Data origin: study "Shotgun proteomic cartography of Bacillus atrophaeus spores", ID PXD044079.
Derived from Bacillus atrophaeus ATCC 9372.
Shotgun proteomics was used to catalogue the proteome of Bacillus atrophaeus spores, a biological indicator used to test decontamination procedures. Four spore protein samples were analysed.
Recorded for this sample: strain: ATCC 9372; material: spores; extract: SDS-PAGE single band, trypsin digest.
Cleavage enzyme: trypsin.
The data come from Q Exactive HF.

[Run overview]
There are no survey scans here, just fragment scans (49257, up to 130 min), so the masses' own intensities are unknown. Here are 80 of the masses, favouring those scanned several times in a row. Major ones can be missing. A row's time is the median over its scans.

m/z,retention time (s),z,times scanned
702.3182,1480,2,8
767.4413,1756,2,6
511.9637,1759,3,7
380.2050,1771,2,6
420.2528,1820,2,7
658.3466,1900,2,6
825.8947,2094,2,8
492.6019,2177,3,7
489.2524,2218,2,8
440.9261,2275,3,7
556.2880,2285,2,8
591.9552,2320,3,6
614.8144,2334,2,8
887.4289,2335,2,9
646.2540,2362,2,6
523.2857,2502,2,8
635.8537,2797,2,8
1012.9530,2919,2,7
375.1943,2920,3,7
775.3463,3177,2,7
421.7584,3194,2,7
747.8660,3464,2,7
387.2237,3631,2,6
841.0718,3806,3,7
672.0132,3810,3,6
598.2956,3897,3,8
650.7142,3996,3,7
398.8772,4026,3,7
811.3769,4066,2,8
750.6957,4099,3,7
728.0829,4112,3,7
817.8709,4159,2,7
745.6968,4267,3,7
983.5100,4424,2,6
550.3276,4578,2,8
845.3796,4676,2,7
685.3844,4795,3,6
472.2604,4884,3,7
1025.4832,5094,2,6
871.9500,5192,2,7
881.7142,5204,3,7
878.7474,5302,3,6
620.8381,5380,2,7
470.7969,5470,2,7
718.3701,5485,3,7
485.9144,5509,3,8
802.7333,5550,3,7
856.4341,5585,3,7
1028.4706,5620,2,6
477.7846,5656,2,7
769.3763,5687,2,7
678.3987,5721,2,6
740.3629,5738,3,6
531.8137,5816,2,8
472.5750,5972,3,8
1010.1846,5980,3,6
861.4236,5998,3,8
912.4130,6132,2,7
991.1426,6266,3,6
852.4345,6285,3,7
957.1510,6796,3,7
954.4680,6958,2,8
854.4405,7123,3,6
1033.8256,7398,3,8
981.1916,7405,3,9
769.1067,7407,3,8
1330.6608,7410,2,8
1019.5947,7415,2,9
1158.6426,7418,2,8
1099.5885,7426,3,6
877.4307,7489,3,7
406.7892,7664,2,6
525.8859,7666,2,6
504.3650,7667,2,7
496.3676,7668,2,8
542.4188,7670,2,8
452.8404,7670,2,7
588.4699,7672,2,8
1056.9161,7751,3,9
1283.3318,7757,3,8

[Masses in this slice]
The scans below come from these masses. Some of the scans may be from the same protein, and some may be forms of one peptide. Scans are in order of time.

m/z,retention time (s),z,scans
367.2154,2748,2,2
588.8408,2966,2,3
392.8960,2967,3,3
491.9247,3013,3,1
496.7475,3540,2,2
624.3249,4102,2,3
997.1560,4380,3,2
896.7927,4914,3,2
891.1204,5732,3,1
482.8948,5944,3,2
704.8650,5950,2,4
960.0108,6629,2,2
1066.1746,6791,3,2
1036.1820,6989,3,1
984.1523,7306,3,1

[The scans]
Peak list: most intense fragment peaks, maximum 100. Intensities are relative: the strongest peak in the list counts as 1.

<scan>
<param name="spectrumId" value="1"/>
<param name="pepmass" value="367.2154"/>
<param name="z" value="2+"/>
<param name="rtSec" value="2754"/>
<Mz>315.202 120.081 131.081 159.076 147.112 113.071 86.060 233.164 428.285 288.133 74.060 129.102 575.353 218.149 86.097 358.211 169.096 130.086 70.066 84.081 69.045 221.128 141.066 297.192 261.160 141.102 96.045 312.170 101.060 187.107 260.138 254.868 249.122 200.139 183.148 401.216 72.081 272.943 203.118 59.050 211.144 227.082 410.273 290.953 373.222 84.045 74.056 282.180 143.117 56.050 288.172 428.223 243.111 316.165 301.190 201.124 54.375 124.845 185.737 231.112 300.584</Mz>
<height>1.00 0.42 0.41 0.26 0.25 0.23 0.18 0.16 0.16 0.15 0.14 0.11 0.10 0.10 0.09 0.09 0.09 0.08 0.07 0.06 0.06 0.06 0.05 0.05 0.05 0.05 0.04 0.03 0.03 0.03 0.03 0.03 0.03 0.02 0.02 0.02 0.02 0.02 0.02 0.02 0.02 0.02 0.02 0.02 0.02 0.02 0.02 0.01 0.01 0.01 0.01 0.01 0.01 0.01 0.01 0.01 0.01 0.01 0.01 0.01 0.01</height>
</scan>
Interpretation: GTFLPAK, confident
Identified fragments:
70.07  immonium P
74.06  immonium T
84.08  immonium K-NH3
86.10  immonium L/I
120.08  immonium F
129.10  y1-H2O
130.09  y1-NH3
131.08  a2
141.07  b2-H2O
141.10  int(PA-CO)
147.11  y1
159.08  b2
169.10  int(PA)
183.15  int(LP-CO)
200.14  y2-H2O
201.12  y2-NH3
211.14  int(LP)
218.15  y2
221.13  int(TF-CO)
231.11  int(TF-H2O)
233.16  int(FL-CO)
249.12  int(TF)
261.16  int(FL)
282.18  int(LPA)
288.13  b3-H2O
297.19  y3-H2O
315.20  y3
358.21  p-H2O++
401.22  b4-H2O
410.27  y4-H2O
428.29  y4
575.35  y5

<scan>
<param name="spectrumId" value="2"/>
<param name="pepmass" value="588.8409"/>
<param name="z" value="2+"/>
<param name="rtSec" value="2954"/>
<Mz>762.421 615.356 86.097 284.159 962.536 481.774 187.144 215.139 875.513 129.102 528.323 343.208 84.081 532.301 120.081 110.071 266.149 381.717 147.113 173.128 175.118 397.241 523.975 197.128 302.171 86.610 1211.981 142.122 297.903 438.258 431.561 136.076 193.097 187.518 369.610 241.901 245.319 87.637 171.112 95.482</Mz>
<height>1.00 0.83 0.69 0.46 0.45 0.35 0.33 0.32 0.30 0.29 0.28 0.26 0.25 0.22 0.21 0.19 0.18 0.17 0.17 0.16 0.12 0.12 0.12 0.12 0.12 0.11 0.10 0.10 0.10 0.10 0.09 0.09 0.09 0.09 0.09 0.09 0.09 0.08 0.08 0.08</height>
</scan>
Interpretation: LTSLFSGKPAR, confident
Identified fragments:
84.08  immonium K-NH3
86.10  immonium L/I
120.08  immonium F
175.12  y1
187.14  a2
197.13  b2-H2O
215.14  b2
284.16  b3-H2O
302.17  b3
343.21  y3
381.72  y7++
397.24  b4-H2O
438.26  y8++
481.77  y9++
528.32  y5
532.30  y10++
615.36  y6
762.42  y7
875.51  y8
962.54  y9

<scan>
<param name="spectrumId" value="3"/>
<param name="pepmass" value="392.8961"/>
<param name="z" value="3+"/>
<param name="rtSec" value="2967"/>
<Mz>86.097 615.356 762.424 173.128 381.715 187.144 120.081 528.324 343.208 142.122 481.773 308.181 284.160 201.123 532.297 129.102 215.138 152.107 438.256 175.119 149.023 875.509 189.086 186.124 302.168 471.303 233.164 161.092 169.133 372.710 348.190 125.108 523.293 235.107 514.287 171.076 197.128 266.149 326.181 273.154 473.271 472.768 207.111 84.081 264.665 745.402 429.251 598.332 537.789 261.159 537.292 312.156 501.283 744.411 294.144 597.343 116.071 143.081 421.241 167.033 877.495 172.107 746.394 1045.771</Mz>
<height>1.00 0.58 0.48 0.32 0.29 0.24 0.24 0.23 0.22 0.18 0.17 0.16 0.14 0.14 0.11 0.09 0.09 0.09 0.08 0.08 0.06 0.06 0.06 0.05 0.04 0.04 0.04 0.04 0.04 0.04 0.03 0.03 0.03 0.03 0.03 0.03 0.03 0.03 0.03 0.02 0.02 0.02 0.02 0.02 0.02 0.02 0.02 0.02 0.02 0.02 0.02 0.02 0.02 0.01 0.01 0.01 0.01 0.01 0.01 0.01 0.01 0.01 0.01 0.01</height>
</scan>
The same neutral mass as scan 2, at another charge and at about the same time. The peaks in common include scan 2's y5, y6, y7, y7++, y8, y8++, y9++ and y10++.
Interpretation: LTSLFSGKPAR, confident
Identified fragments:
84.08  immonium K-NH3
86.10  immonium L/I
120.08  immonium F
161.09  int(TS-CO)
171.08  int(TS-H2O)
172.11  y3++
173.13  int(SL-CO)
175.12  y1
186.12  int(GK)
187.14  a2
189.09  int(TS)
197.13  b2-H2O
201.12  int(SL)
207.11  int(FS-CO)
215.14  b2
233.16  int(LF-CO)
235.11  int(FS)
261.16  int(LF)
264.67  y5++
273.15  int(SGK)
284.16  b3-H2O
302.17  b3
308.18  y6++
326.18  y3-NH3
343.21  y3
348.19  int(SLF)
372.71  y7-H2O++
381.72  y7++
429.25  y8-H2O++
438.26  y8++
471.30  y4
472.77  y9-H2O++
473.27  y9-H2O++ isotope
481.77  y9++
523.29  y10-H2O++
528.32  y5
532.30  y10++
597.34  y6-H2O
598.33  y6-NH3
615.36  y6
744.41  y7-H2O
745.40  y7-NH3
762.42  y7
875.51  y8

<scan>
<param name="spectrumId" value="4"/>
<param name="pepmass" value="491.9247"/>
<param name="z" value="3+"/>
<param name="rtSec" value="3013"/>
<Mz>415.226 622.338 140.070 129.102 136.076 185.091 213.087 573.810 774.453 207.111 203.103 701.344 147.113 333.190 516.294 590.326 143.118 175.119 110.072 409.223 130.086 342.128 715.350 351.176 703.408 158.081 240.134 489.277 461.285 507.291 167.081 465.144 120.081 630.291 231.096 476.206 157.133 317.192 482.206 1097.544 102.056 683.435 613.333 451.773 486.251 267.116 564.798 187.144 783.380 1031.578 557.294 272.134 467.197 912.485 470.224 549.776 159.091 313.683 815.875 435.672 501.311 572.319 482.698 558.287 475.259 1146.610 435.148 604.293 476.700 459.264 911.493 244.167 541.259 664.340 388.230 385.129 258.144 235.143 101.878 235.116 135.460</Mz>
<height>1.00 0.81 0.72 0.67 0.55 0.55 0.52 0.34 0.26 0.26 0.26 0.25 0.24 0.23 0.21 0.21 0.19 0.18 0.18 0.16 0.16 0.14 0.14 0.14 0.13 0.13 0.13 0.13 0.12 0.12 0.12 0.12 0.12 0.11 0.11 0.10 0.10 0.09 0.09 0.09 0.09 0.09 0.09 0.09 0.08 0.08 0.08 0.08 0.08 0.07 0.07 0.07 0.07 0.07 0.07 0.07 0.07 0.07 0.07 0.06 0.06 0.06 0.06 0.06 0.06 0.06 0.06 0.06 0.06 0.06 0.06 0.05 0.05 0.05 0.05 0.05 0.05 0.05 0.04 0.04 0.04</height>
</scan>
Interpretation: ETPDEKALEKWK, confident
Identified fragments:
102.06  a1
129.10  y1-H2O
130.09  y1-NH3
147.11  y1
159.09  immonium W
203.10  a2
213.09  b2-H2O
231.10  b2
333.19  y2
342.13  int(PDE)
415.23  y10+++
451.77  y7++
461.29  y3
470.22  int(PDEK)
486.25  p-NH3+++
507.29  y8-H2O++
516.29  y8++
541.26  int(PDEKA)
564.80  y9-H2O++
572.32  y4-H2O
573.81  y9++
590.33  y4
613.33  y10-H2O++
622.34  y10++
664.34  y11-NH3++
703.41  y5
774.45  y6
1031.58  y8
1146.61  y9

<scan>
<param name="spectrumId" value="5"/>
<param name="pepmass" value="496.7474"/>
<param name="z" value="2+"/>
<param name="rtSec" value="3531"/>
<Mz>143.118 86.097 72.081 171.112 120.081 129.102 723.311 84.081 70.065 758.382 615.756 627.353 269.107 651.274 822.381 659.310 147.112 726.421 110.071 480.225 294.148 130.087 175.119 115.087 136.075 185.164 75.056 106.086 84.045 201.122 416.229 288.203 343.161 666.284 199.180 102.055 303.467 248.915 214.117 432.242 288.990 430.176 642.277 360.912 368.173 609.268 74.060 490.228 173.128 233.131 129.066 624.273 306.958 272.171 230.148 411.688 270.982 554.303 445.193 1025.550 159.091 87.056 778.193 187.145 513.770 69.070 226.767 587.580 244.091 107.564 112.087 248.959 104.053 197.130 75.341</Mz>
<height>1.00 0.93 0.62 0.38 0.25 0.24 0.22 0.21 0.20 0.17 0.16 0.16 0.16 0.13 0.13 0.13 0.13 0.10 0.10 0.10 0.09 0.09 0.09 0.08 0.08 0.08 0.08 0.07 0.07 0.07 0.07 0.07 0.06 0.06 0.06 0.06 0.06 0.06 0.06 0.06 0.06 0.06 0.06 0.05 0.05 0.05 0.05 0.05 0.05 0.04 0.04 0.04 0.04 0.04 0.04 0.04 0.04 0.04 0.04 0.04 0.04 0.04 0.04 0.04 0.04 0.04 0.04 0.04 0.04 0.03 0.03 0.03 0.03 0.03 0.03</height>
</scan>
Interpretation: GIVNEWM[Oxidation]K, confident
Identified fragments:
72.08  immonium V
84.05  immonium E-H2O
84.08  immonium K-NH3
86.10  immonium L/I
87.06  immonium N
102.06  immonium E
104.05  immonium M
129.10  y1-H2O
130.09  y1-NH3
143.12  a2
147.11  y1
159.09  immonium W
171.11  b2
214.12  int(VN)
230.15  y2-CH4SO
244.09  int(NE)
294.15  y2
343.16  int(VNE)
411.69  y6++
416.23  y3-CH4SO
480.23  y3
609.27  y4
659.31  y5-CH4SO
723.31  y5
758.38  y6-CH4SO
822.38  y6

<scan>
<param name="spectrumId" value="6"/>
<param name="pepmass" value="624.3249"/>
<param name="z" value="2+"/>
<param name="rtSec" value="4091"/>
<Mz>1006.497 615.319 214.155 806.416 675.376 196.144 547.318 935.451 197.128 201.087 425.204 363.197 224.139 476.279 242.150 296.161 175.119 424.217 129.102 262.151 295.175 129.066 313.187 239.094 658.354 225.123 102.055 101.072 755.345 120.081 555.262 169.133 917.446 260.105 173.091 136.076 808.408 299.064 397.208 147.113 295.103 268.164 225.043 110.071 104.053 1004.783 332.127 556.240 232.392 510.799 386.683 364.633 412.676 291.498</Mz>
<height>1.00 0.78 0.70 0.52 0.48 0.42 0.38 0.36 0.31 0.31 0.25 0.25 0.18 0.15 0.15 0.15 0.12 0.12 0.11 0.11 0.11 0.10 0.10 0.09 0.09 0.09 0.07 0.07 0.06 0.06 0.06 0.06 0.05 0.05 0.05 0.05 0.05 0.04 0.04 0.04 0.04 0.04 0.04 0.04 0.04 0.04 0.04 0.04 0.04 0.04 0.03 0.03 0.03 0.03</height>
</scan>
Interpretation: QIAEMQALTSR, confident
Identified fragments:
101.07  a1
102.06  immonium E
104.05  immonium M
173.09  int(AE-CO)
175.12  y1
201.09  int(AE)
214.16  a2
224.14  b2-H2O
225.12  b2-NH3
242.15  b2
260.11  int(MQ)
262.15  y2
295.18  b3-H2O
296.16  b3-NH3
313.19  b3
332.13  int(AEM)
363.20  y3
424.22  b4-H2O
425.20  b4-NH3
476.28  y4
547.32  y5
555.26  b5-H2O
556.24  b5-NH3
615.32  p-H2O++
658.35  y6-NH3
675.38  y6
755.35  b7-NH3
806.42  y7
917.45  y8-H2O
935.45  y8
1006.50  y9

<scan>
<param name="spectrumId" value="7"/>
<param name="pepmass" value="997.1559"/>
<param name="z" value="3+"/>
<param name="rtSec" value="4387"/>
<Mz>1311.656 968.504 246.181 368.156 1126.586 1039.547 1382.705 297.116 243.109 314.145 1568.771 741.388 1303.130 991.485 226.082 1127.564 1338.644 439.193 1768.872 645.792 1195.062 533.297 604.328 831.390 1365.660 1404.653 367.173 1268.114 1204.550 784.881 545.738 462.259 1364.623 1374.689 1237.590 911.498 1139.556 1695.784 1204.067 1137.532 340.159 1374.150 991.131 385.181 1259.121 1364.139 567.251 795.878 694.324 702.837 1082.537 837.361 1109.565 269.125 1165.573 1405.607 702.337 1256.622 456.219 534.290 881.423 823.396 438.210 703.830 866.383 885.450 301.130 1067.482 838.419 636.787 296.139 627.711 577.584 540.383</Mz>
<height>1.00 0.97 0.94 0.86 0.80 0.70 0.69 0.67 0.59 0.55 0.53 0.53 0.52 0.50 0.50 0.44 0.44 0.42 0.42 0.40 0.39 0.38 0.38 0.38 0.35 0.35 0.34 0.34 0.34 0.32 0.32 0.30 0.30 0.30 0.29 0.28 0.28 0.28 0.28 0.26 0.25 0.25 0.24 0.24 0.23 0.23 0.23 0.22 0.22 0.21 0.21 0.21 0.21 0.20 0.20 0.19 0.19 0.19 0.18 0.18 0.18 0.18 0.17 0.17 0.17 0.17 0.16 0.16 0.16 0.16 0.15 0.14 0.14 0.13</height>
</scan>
Interpretation: QNAAAQQDSGHISLWAGQSAGGLHAATDVK, confident
Identified fragments:
226.08  b2-NH3
243.11  b2
246.18  y2
296.14  b3-H2O
297.12  b3-NH3
314.15  b3
367.17  b4-H2O
368.16  b4-NH3
385.18  b4
438.21  b5-H2O
439.19  b5-NH3
456.22  b5
462.26  y4
533.30  y5
545.74  b11-H2O++
567.25  b6-NH3
604.33  y6
645.79  b13-H2O++
694.32  b7-H2O
702.34  b14-H2O++
702.84  b14-NH3++
741.39  y7
784.88  y16++
795.88  b15-NH3++
831.39  b16-NH3++
911.50  y9
968.50  y10
991.49  p-NH3+++
1039.55  y11
1109.57  y12-NH3
1126.59  y12
1139.56  y23++
1195.06  y24-NH3++
1204.55  b12-NH3
1259.12  y25-NH3++
1303.13  y26++
1311.66  y14
1338.64  y27++
1364.14  b28-NH3++
1365.66  y15-NH3
1382.71  y15
1404.65  b14-NH3
1568.77  y16
1768.87  y18

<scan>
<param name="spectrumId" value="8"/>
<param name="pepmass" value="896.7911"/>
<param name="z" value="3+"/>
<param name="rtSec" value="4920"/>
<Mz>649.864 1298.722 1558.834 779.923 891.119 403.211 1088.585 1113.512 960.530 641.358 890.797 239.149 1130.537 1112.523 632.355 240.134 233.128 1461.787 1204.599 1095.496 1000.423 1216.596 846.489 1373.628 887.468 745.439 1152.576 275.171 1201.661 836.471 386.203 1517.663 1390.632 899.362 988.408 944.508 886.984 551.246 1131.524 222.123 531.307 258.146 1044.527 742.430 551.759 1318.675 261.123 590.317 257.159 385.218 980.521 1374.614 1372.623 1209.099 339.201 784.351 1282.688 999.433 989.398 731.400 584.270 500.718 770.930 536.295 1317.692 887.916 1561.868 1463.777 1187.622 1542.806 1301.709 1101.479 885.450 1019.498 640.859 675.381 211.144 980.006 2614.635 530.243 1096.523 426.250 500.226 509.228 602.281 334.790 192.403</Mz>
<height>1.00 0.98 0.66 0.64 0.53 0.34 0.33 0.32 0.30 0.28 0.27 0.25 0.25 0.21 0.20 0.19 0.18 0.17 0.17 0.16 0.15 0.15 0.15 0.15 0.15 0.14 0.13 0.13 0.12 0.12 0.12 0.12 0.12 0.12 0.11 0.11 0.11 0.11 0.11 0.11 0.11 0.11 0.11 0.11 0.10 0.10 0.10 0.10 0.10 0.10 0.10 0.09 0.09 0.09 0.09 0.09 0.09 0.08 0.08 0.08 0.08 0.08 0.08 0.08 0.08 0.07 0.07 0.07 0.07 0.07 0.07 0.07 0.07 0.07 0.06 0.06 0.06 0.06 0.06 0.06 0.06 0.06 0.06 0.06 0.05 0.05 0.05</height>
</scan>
Interpretation: QKQSEEADTLPYPLQNTLTKPMR, confident
Identified fragments:
211.14  int(LP)
233.13  int(PY-CO)
239.15  b2-H2O
240.13  b2-NH3
257.16  b2
261.12  int(PY)
339.20  int(PLQ)
385.22  b3
403.21  y3
500.23  b9-H2O++
500.72  b9-NH3++
509.23  b9++
531.31  y4
536.30  y9-NH3++
584.27  b5-NH3
632.36  y5
640.86  y11-H2O++
641.36  y11-NH3++
649.86  y11++
731.40  y12++
745.44  y6
770.93  y13-H2O++
779.92  y13++
784.35  b7-NH3
836.47  y14++
846.49  y7
886.98  y15++
890.80  p-H2O+++
891.12  p-NH3+++
899.36  b8-NH3
944.51  y16++
960.53  y8
980.01  y17++
999.43  b9-H2O
1000.42  b9-NH3
1044.53  y18++
1088.59  y9
1112.52  b10-H2O
1113.51  b10-NH3
1130.54  b10
1152.58  y20++
1201.66  y10
1216.60  y21++
1298.72  y11
1372.62  b12-H2O
1373.63  b12-NH3
1390.63  b12
1461.79  y12
1558.83  y13

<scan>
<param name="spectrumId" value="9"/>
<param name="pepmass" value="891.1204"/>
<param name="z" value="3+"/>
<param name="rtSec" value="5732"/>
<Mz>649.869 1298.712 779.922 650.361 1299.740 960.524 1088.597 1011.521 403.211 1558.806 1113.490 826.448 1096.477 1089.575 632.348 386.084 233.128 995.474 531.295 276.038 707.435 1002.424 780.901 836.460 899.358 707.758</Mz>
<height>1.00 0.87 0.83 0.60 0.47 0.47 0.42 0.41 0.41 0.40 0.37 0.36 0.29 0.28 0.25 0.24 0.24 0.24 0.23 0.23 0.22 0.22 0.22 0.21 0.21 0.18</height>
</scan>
Against scan 8, this peptide measures about 17.01 Da lighter. The peaks in common include that scan's y5, y8, y9, y11, y11++, y13, y13++ and y14++.
Interpretation: [Gln->pyro-Glu]-QKQSEEADTLPYPLQNTLTKPMR, probable
Identified fragments:
403.21  y3
531.30  y4
632.35  y5
649.87  y11++
779.92  y13++
836.46  y14++
899.36  b8
960.52  y8
1088.60  y9
1096.48  b10-NH3
1113.49  b10
1298.71  y11
1558.81  y13

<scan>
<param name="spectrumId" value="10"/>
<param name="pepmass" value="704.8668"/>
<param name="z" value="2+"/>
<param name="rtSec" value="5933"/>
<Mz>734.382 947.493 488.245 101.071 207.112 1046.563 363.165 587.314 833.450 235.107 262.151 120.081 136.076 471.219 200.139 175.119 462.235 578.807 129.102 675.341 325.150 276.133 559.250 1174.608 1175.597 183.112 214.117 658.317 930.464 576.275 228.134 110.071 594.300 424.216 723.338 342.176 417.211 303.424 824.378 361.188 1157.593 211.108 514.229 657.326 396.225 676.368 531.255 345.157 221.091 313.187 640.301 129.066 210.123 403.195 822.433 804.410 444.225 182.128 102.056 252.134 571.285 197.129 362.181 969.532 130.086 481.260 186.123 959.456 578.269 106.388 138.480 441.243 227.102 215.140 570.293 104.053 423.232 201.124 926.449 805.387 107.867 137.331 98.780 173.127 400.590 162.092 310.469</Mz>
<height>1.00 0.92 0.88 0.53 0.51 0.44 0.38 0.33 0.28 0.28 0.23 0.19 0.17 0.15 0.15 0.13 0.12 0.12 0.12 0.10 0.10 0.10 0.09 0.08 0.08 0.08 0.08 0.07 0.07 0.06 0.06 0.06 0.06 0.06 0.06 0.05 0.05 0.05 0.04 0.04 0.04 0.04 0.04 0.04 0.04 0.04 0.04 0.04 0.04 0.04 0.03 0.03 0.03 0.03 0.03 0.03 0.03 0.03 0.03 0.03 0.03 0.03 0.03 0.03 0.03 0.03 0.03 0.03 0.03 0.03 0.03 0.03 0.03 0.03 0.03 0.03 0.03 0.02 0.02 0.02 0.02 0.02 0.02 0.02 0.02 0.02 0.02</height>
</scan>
Interpretation: SFQVNVFVPESR, confident
Identified fragments:
101.07  immonium Q
102.06  immonium E
120.08  immonium F
175.12  y1
186.12  int(VN-CO)
197.13  int(VP)
200.14  int(QV-CO)
207.11  a2
214.12  int(VN)
227.10  int(PE)
228.13  int(QV)
235.11  b2
262.15  y2
276.13  int(FQ)
313.19  int(VNV)
342.18  int(QVN)
345.16  b3-H2O
361.19  int(NVF)
363.17  b3
441.24  int(QVNV)
444.23  b4-H2O
462.24  b4
471.22  y4-NH3
488.25  y4
559.25  b5-NH3
570.29  y5-NH3
576.28  b5
578.81  y10-H2O++
587.31  y5
658.32  b6-NH3
675.34  b6
734.38  y6
804.41  b7-H2O
805.39  b7-NH3
833.45  y7
930.46  y8-NH3
947.49  y8
1046.56  y9
1157.59  y10-NH3
1174.61  y10

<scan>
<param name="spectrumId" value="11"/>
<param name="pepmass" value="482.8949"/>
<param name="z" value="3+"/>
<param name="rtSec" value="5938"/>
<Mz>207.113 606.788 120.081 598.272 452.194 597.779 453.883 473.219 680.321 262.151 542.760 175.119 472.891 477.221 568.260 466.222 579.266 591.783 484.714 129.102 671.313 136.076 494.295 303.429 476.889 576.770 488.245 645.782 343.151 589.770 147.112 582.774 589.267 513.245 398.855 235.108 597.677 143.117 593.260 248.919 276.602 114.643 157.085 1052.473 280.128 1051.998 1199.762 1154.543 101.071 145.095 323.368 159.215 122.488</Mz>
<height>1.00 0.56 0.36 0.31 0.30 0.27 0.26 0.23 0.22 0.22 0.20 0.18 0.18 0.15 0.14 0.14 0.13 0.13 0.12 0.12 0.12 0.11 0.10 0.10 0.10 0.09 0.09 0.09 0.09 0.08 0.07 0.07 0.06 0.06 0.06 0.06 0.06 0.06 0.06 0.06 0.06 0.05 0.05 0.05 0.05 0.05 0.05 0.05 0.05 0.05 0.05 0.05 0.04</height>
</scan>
Interpretation: SFQVNVFVPESR with a calcium ion in place of two protons (+37.947 Da) (unlocalised), unlikely
Identified fragments:
101.07  immonium Q
120.08  immonium F
175.12  y1
207.11  a2
235.11  b2
262.15  y2
453.88  y11+++
476.89  p-H2O+++
477.22  p-NH3+++
484.71  y8-NH3++
542.76  y9++
597.78  y10-H2O++
598.27  y10-NH3++
606.79  y10++
671.31  y11-H2O++
680.32  y11++

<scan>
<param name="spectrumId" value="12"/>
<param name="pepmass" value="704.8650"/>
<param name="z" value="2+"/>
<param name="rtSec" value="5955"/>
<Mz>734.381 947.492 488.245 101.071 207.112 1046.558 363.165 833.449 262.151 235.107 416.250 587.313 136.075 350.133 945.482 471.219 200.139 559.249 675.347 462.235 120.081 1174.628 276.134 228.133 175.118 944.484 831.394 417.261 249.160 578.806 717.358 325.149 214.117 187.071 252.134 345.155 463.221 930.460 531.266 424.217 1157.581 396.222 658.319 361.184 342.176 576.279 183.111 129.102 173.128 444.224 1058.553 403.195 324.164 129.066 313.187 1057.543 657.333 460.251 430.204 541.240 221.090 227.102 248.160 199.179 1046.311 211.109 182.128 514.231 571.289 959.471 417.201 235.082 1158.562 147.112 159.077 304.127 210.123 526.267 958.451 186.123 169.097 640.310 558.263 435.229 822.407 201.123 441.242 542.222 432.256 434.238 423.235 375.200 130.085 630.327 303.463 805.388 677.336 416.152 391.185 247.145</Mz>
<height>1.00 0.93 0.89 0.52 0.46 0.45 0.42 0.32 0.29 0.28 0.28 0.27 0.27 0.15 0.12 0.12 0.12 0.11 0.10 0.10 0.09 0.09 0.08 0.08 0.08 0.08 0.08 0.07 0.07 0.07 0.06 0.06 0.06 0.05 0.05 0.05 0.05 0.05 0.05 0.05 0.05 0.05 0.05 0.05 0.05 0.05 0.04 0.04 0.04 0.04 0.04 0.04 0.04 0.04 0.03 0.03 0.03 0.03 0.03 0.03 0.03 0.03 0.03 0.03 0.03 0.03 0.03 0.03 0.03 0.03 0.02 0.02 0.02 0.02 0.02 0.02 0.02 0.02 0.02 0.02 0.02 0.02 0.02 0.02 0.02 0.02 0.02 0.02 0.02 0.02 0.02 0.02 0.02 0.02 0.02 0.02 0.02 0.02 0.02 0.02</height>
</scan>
The same precursor as scan 10 and at about the same time. Shared peaks include scan 10's y2, y4, y5, y6, y7, y8, y9 and y10.
Interpretation: SFQVNVFVPESR, confident
Identified fragments:
101.07  immonium Q
120.08  immonium F
175.12  y1
186.12  int(VN-CO)
200.14  int(QV-CO)
207.11  a2
214.12  int(VN)
227.10  int(PE)
228.13  int(QV)
235.11  b2
247.15  int(VF)
262.15  y2
276.13  int(FQ)
313.19  int(VNV)
342.18  int(QVN)
345.16  b3-H2O
361.18  int(NVF)
363.17  b3
375.20  int(FQV)
434.24  a4
441.24  int(QVNV)
444.22  b4-H2O
460.25  int(VNVF)
462.24  b4
471.22  y4-NH3
488.25  y4
558.26  b5-H2O
559.25  b5-NH3
576.28  b5
578.81  y10-H2O++
587.31  y5
657.33  b6-H2O
658.32  b6-NH3
675.35  b6
717.36  y6-NH3
734.38  y6
805.39  b7-NH3
822.41  b7
833.45  y7
930.46  y8-NH3
947.49  y8
1046.56  y9
1174.63  y10

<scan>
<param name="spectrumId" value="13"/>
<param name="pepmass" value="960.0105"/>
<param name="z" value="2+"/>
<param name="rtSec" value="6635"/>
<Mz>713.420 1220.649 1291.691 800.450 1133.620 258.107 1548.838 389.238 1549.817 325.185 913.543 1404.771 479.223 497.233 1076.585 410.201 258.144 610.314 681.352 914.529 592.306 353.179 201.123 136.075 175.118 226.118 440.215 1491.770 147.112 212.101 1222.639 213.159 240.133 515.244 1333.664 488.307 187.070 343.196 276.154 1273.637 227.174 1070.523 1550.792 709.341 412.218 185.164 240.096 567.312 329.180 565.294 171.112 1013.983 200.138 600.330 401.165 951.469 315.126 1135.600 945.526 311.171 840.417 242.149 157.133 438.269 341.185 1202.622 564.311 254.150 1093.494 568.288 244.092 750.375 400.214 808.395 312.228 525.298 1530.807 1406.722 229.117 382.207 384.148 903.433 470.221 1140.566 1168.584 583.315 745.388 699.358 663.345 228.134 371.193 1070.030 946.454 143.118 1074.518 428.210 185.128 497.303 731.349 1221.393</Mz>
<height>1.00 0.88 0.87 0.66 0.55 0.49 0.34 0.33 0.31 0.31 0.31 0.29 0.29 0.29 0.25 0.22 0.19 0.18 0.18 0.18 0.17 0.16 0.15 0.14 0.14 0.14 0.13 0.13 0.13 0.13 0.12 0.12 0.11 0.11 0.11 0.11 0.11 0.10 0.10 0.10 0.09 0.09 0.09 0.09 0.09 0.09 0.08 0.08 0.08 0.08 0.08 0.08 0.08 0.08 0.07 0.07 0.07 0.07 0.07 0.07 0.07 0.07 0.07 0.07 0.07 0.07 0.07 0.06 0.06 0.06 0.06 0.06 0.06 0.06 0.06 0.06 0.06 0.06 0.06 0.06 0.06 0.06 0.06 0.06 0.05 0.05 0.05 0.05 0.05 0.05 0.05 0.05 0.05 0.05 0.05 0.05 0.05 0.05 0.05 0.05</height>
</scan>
Interpretation: EGALGSLASGYLSPQVLEK, confident
Identified fragments:
136.08  immonium Y
143.12  int(LG-CO)
147.11  y1
157.13  int(AL-CO)
171.11  int(LG)
185.13  int(AL)
185.16  int(VL-CO)
187.07  b2
200.14  int(QV-CO)
201.12  int(SL)
213.16  int(VL)
226.12  int(PQ)
228.13  int(QV)
240.10  b3-H2O
242.15  int(GAL)
258.11  b3
258.14  y2-H2O
276.15  y2
325.19  int(PQV)
329.18  int(ALGS)
343.20  a4
353.18  b4-H2O
371.19  b4
389.24  y3
410.20  b5-H2O
412.22  int(SPQV)
428.21  b5
438.27  int(PQVL)
488.31  y4
497.23  b6-H2O
515.24  b6
567.31  y10++
610.31  b7-H2O
681.35  b8-H2O
699.36  b8
713.42  y6
800.45  y7
913.54  y8
1076.59  y9
1133.62  y10
1202.62  y11-H2O
1220.65  y11
1291.69  y12
1404.77  y13
1548.84  y15

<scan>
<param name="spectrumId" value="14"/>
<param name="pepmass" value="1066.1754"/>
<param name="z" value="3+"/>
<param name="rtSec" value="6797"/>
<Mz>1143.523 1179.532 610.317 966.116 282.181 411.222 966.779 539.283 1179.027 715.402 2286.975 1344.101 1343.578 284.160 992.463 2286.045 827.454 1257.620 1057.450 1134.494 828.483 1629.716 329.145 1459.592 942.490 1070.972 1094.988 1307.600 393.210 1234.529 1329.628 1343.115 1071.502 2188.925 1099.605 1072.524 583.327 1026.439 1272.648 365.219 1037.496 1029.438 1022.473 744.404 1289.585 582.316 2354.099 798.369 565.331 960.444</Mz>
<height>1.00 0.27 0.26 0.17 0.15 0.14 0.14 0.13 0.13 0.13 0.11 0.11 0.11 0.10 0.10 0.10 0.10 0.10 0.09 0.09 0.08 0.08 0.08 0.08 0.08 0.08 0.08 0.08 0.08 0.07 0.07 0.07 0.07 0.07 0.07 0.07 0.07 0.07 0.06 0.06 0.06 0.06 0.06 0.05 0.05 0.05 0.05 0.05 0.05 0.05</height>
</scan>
Interpretation: TSIPLAEQAPPMTTEEQDWEDFYEKIK, probable
Identified fragments:
282.18  int(PLA)
284.16  b3-H2O
329.15  int(AEQ)
411.22  int(PLAE)
539.28  int(PLAEQ)
565.33  b6-H2O
610.32  int(PLAEQA)
827.45  y6
942.49  y7
1094.99  y17++
1134.49  y18-H2O++
1143.52  y18++
1179.03  y19++
1179.53  y19++ isotope
1234.53  y20-NH3++
1257.62  y9
1307.60  y21++
1343.12  y22++
1629.72  y12
2286.05  y18

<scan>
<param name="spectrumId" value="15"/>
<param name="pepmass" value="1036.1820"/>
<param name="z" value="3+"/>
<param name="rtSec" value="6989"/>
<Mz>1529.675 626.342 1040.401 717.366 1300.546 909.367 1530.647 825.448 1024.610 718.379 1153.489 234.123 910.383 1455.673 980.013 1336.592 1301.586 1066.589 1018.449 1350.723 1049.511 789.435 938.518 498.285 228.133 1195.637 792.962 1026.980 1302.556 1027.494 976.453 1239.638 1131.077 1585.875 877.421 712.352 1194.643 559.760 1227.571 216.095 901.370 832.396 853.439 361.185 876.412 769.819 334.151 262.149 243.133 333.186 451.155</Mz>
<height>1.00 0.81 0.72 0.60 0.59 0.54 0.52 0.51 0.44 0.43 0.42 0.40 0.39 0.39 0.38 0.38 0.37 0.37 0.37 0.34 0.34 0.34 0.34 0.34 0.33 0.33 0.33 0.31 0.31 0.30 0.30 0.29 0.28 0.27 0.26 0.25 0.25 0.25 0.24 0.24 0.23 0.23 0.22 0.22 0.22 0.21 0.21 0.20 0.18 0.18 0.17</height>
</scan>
Interpretation: RGVQAAEILGAQGVQVGTAFLMC[Carbamidomethyl]AESEASR, probable
Identified fragments:
262.15  y2
333.19  y3
498.29  b10++
626.34  b13++
789.44  b16++
825.45  b8
909.37  y8
938.52  b9
1040.40  y9
1066.59  b11
1153.49  y10
1194.64  b12
1195.64  b12 isotope
1300.55  y11
1350.72  b14
1529.68  y14

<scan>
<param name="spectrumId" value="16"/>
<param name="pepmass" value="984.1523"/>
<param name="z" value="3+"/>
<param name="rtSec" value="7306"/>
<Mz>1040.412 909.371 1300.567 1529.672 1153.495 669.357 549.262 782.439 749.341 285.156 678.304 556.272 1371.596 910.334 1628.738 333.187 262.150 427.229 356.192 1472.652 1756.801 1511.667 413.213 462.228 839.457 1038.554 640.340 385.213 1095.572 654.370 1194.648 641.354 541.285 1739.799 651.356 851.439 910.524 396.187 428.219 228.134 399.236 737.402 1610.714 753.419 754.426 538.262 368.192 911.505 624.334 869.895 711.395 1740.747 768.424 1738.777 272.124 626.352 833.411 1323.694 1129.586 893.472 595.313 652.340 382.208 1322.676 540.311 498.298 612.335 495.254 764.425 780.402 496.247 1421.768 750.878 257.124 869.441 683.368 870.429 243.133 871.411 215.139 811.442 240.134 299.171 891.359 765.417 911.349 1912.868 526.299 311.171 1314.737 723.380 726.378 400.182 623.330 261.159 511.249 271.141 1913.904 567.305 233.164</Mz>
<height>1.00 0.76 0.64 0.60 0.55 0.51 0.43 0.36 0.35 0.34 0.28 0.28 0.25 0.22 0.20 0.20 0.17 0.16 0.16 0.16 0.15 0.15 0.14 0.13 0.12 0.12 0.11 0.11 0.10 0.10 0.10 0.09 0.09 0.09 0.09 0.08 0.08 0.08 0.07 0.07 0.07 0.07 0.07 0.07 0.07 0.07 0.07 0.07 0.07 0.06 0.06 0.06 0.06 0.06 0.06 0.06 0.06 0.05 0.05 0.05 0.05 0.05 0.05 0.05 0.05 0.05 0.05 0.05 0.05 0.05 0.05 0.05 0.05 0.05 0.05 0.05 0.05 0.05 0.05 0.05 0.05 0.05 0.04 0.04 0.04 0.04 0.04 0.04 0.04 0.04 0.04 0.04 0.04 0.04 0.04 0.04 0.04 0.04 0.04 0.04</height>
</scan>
Compared with scan 15, this peptide measures about 156.09 Da lighter. The peaks in common include that scan's y2, y3, y8, y9, y10, y11 and y14. Moved by the same mass: that scan's b8 to 669.36 (b7 here), b9 to 782.44 (b8 here), b12 to 1038.55 (b11 here), b14 to 1194.65 (b13 here).
Interpretation: GVQAAEILGAQGVQVGTAFLMC[Carbamidomethyl]AESEASR, confident
Identified fragments:
215.14  int(EI-CO)
228.13  int(VQ)
233.16  int(FL-CO)
243.13  int(EI)
257.12  int(GAQ)
261.16  int(FL)
262.15  y2
271.14  int(QAA)
272.12  int(AAE)
285.16  b3
299.17  int(VQA)
333.19  y3
356.19  b4
399.24  a5
400.18  int(QAAE)
413.21  int(QGVQ)
427.23  b5
462.23  y4
538.26  b6-H2O
549.26  y5
556.27  b6
669.36  b7
678.30  y6
749.34  y7
764.43  b8-H2O
765.42  b8-NH3
782.44  b8
839.46  b9
869.90  y16-H2O++
891.36  y8-H2O
893.47  b10-NH3
909.37  y8
1038.55  b11
1040.41  y9
1095.57  b12
1153.50  y10
1194.65  b13
1300.57  y11
1371.60  y12
1421.77  b15
1472.65  y13
1511.67  y14-H2O
1529.67  y14
1610.71  y15-H2O
1628.74  y15
1738.78  y16-H2O
1756.80  y16
1912.87  y18

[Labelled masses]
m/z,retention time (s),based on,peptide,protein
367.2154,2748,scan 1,GTFLPAK,Probable nitronate monooxygenase (A0ABN3ZDC5)
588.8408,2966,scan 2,LTSLFSGKPAR,Probable nitronate monooxygenase (A0ABN3ZDC5)
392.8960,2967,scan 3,LTSLFSGKPAR,Probable nitronate monooxygenase (A0ABN3ZDC5)
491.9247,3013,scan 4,ETPDEKALEKWK,Probable nitronate monooxygenase (A0ABN3ZDC5)
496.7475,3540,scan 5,GIVNEWM[Oxidation]K,Probable nitronate monooxygenase (A0ABN3ZDC5)
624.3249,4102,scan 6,QIAEMQALTSR,Probable nitronate monooxygenase (A0ABN3ZDC5)
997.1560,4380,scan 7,QNAAAQQDSGHISLWAGQSAGGLHAATDVK,Probable nitronate monooxygenase (A0ABN3ZDC5)
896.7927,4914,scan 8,QKQSEEADTLPYPLQNTLTKPMR,Probable nitronate monooxygenase (A0ABN3ZDC5)
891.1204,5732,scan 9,[Gln->pyro-Glu]-QKQSEEADTLPYPLQNTLTKPMR,Probable nitronate monooxygenase (A0ABN3ZDC5)
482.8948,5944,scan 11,SFQVNVFVPESR with a calcium ion in place of two protons (+37.947 Da); the site is not settled (only a guess),"Probable nitronate monooxygenase (A0ABN3ZDC5), if the peptide is right"
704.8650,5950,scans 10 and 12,SFQVNVFVPESR,Probable nitronate monooxygenase (A0ABN3ZDC5)
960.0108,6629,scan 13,EGALGSLASGYLSPQVLEK,Probable nitronate monooxygenase (A0ABN3ZDC5)
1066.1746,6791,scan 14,TSIPLAEQAPPMTTEEQDWEDFYEKIK,Probable nitronate monooxygenase (A0ABN3ZDC5)
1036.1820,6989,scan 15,RGVQAAEILGAQGVQVGTAFLMC[Carbamidomethyl]AESEASR,Probable nitronate monooxygenase (A0ABN3ZDC5)
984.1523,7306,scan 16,GVQAAEILGAQGVQVGTAFLMC[Carbamidomethyl]AESEASR,Probable nitronate monooxygenase (A0ABN3ZDC5)

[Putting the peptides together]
- Scans 1, 2, 3, 4, 5, 6, 7, 8, 9, 10, 12, 13, 14, 15 and 16: 12 peptides of Probable nitronate monooxygenase (BATR1942_13470, A0ABN3ZDC5). These scans cover residues 35-115, 180-186, 218-247 and 263-334 of its 341 residues. Scan 11 may belong here too.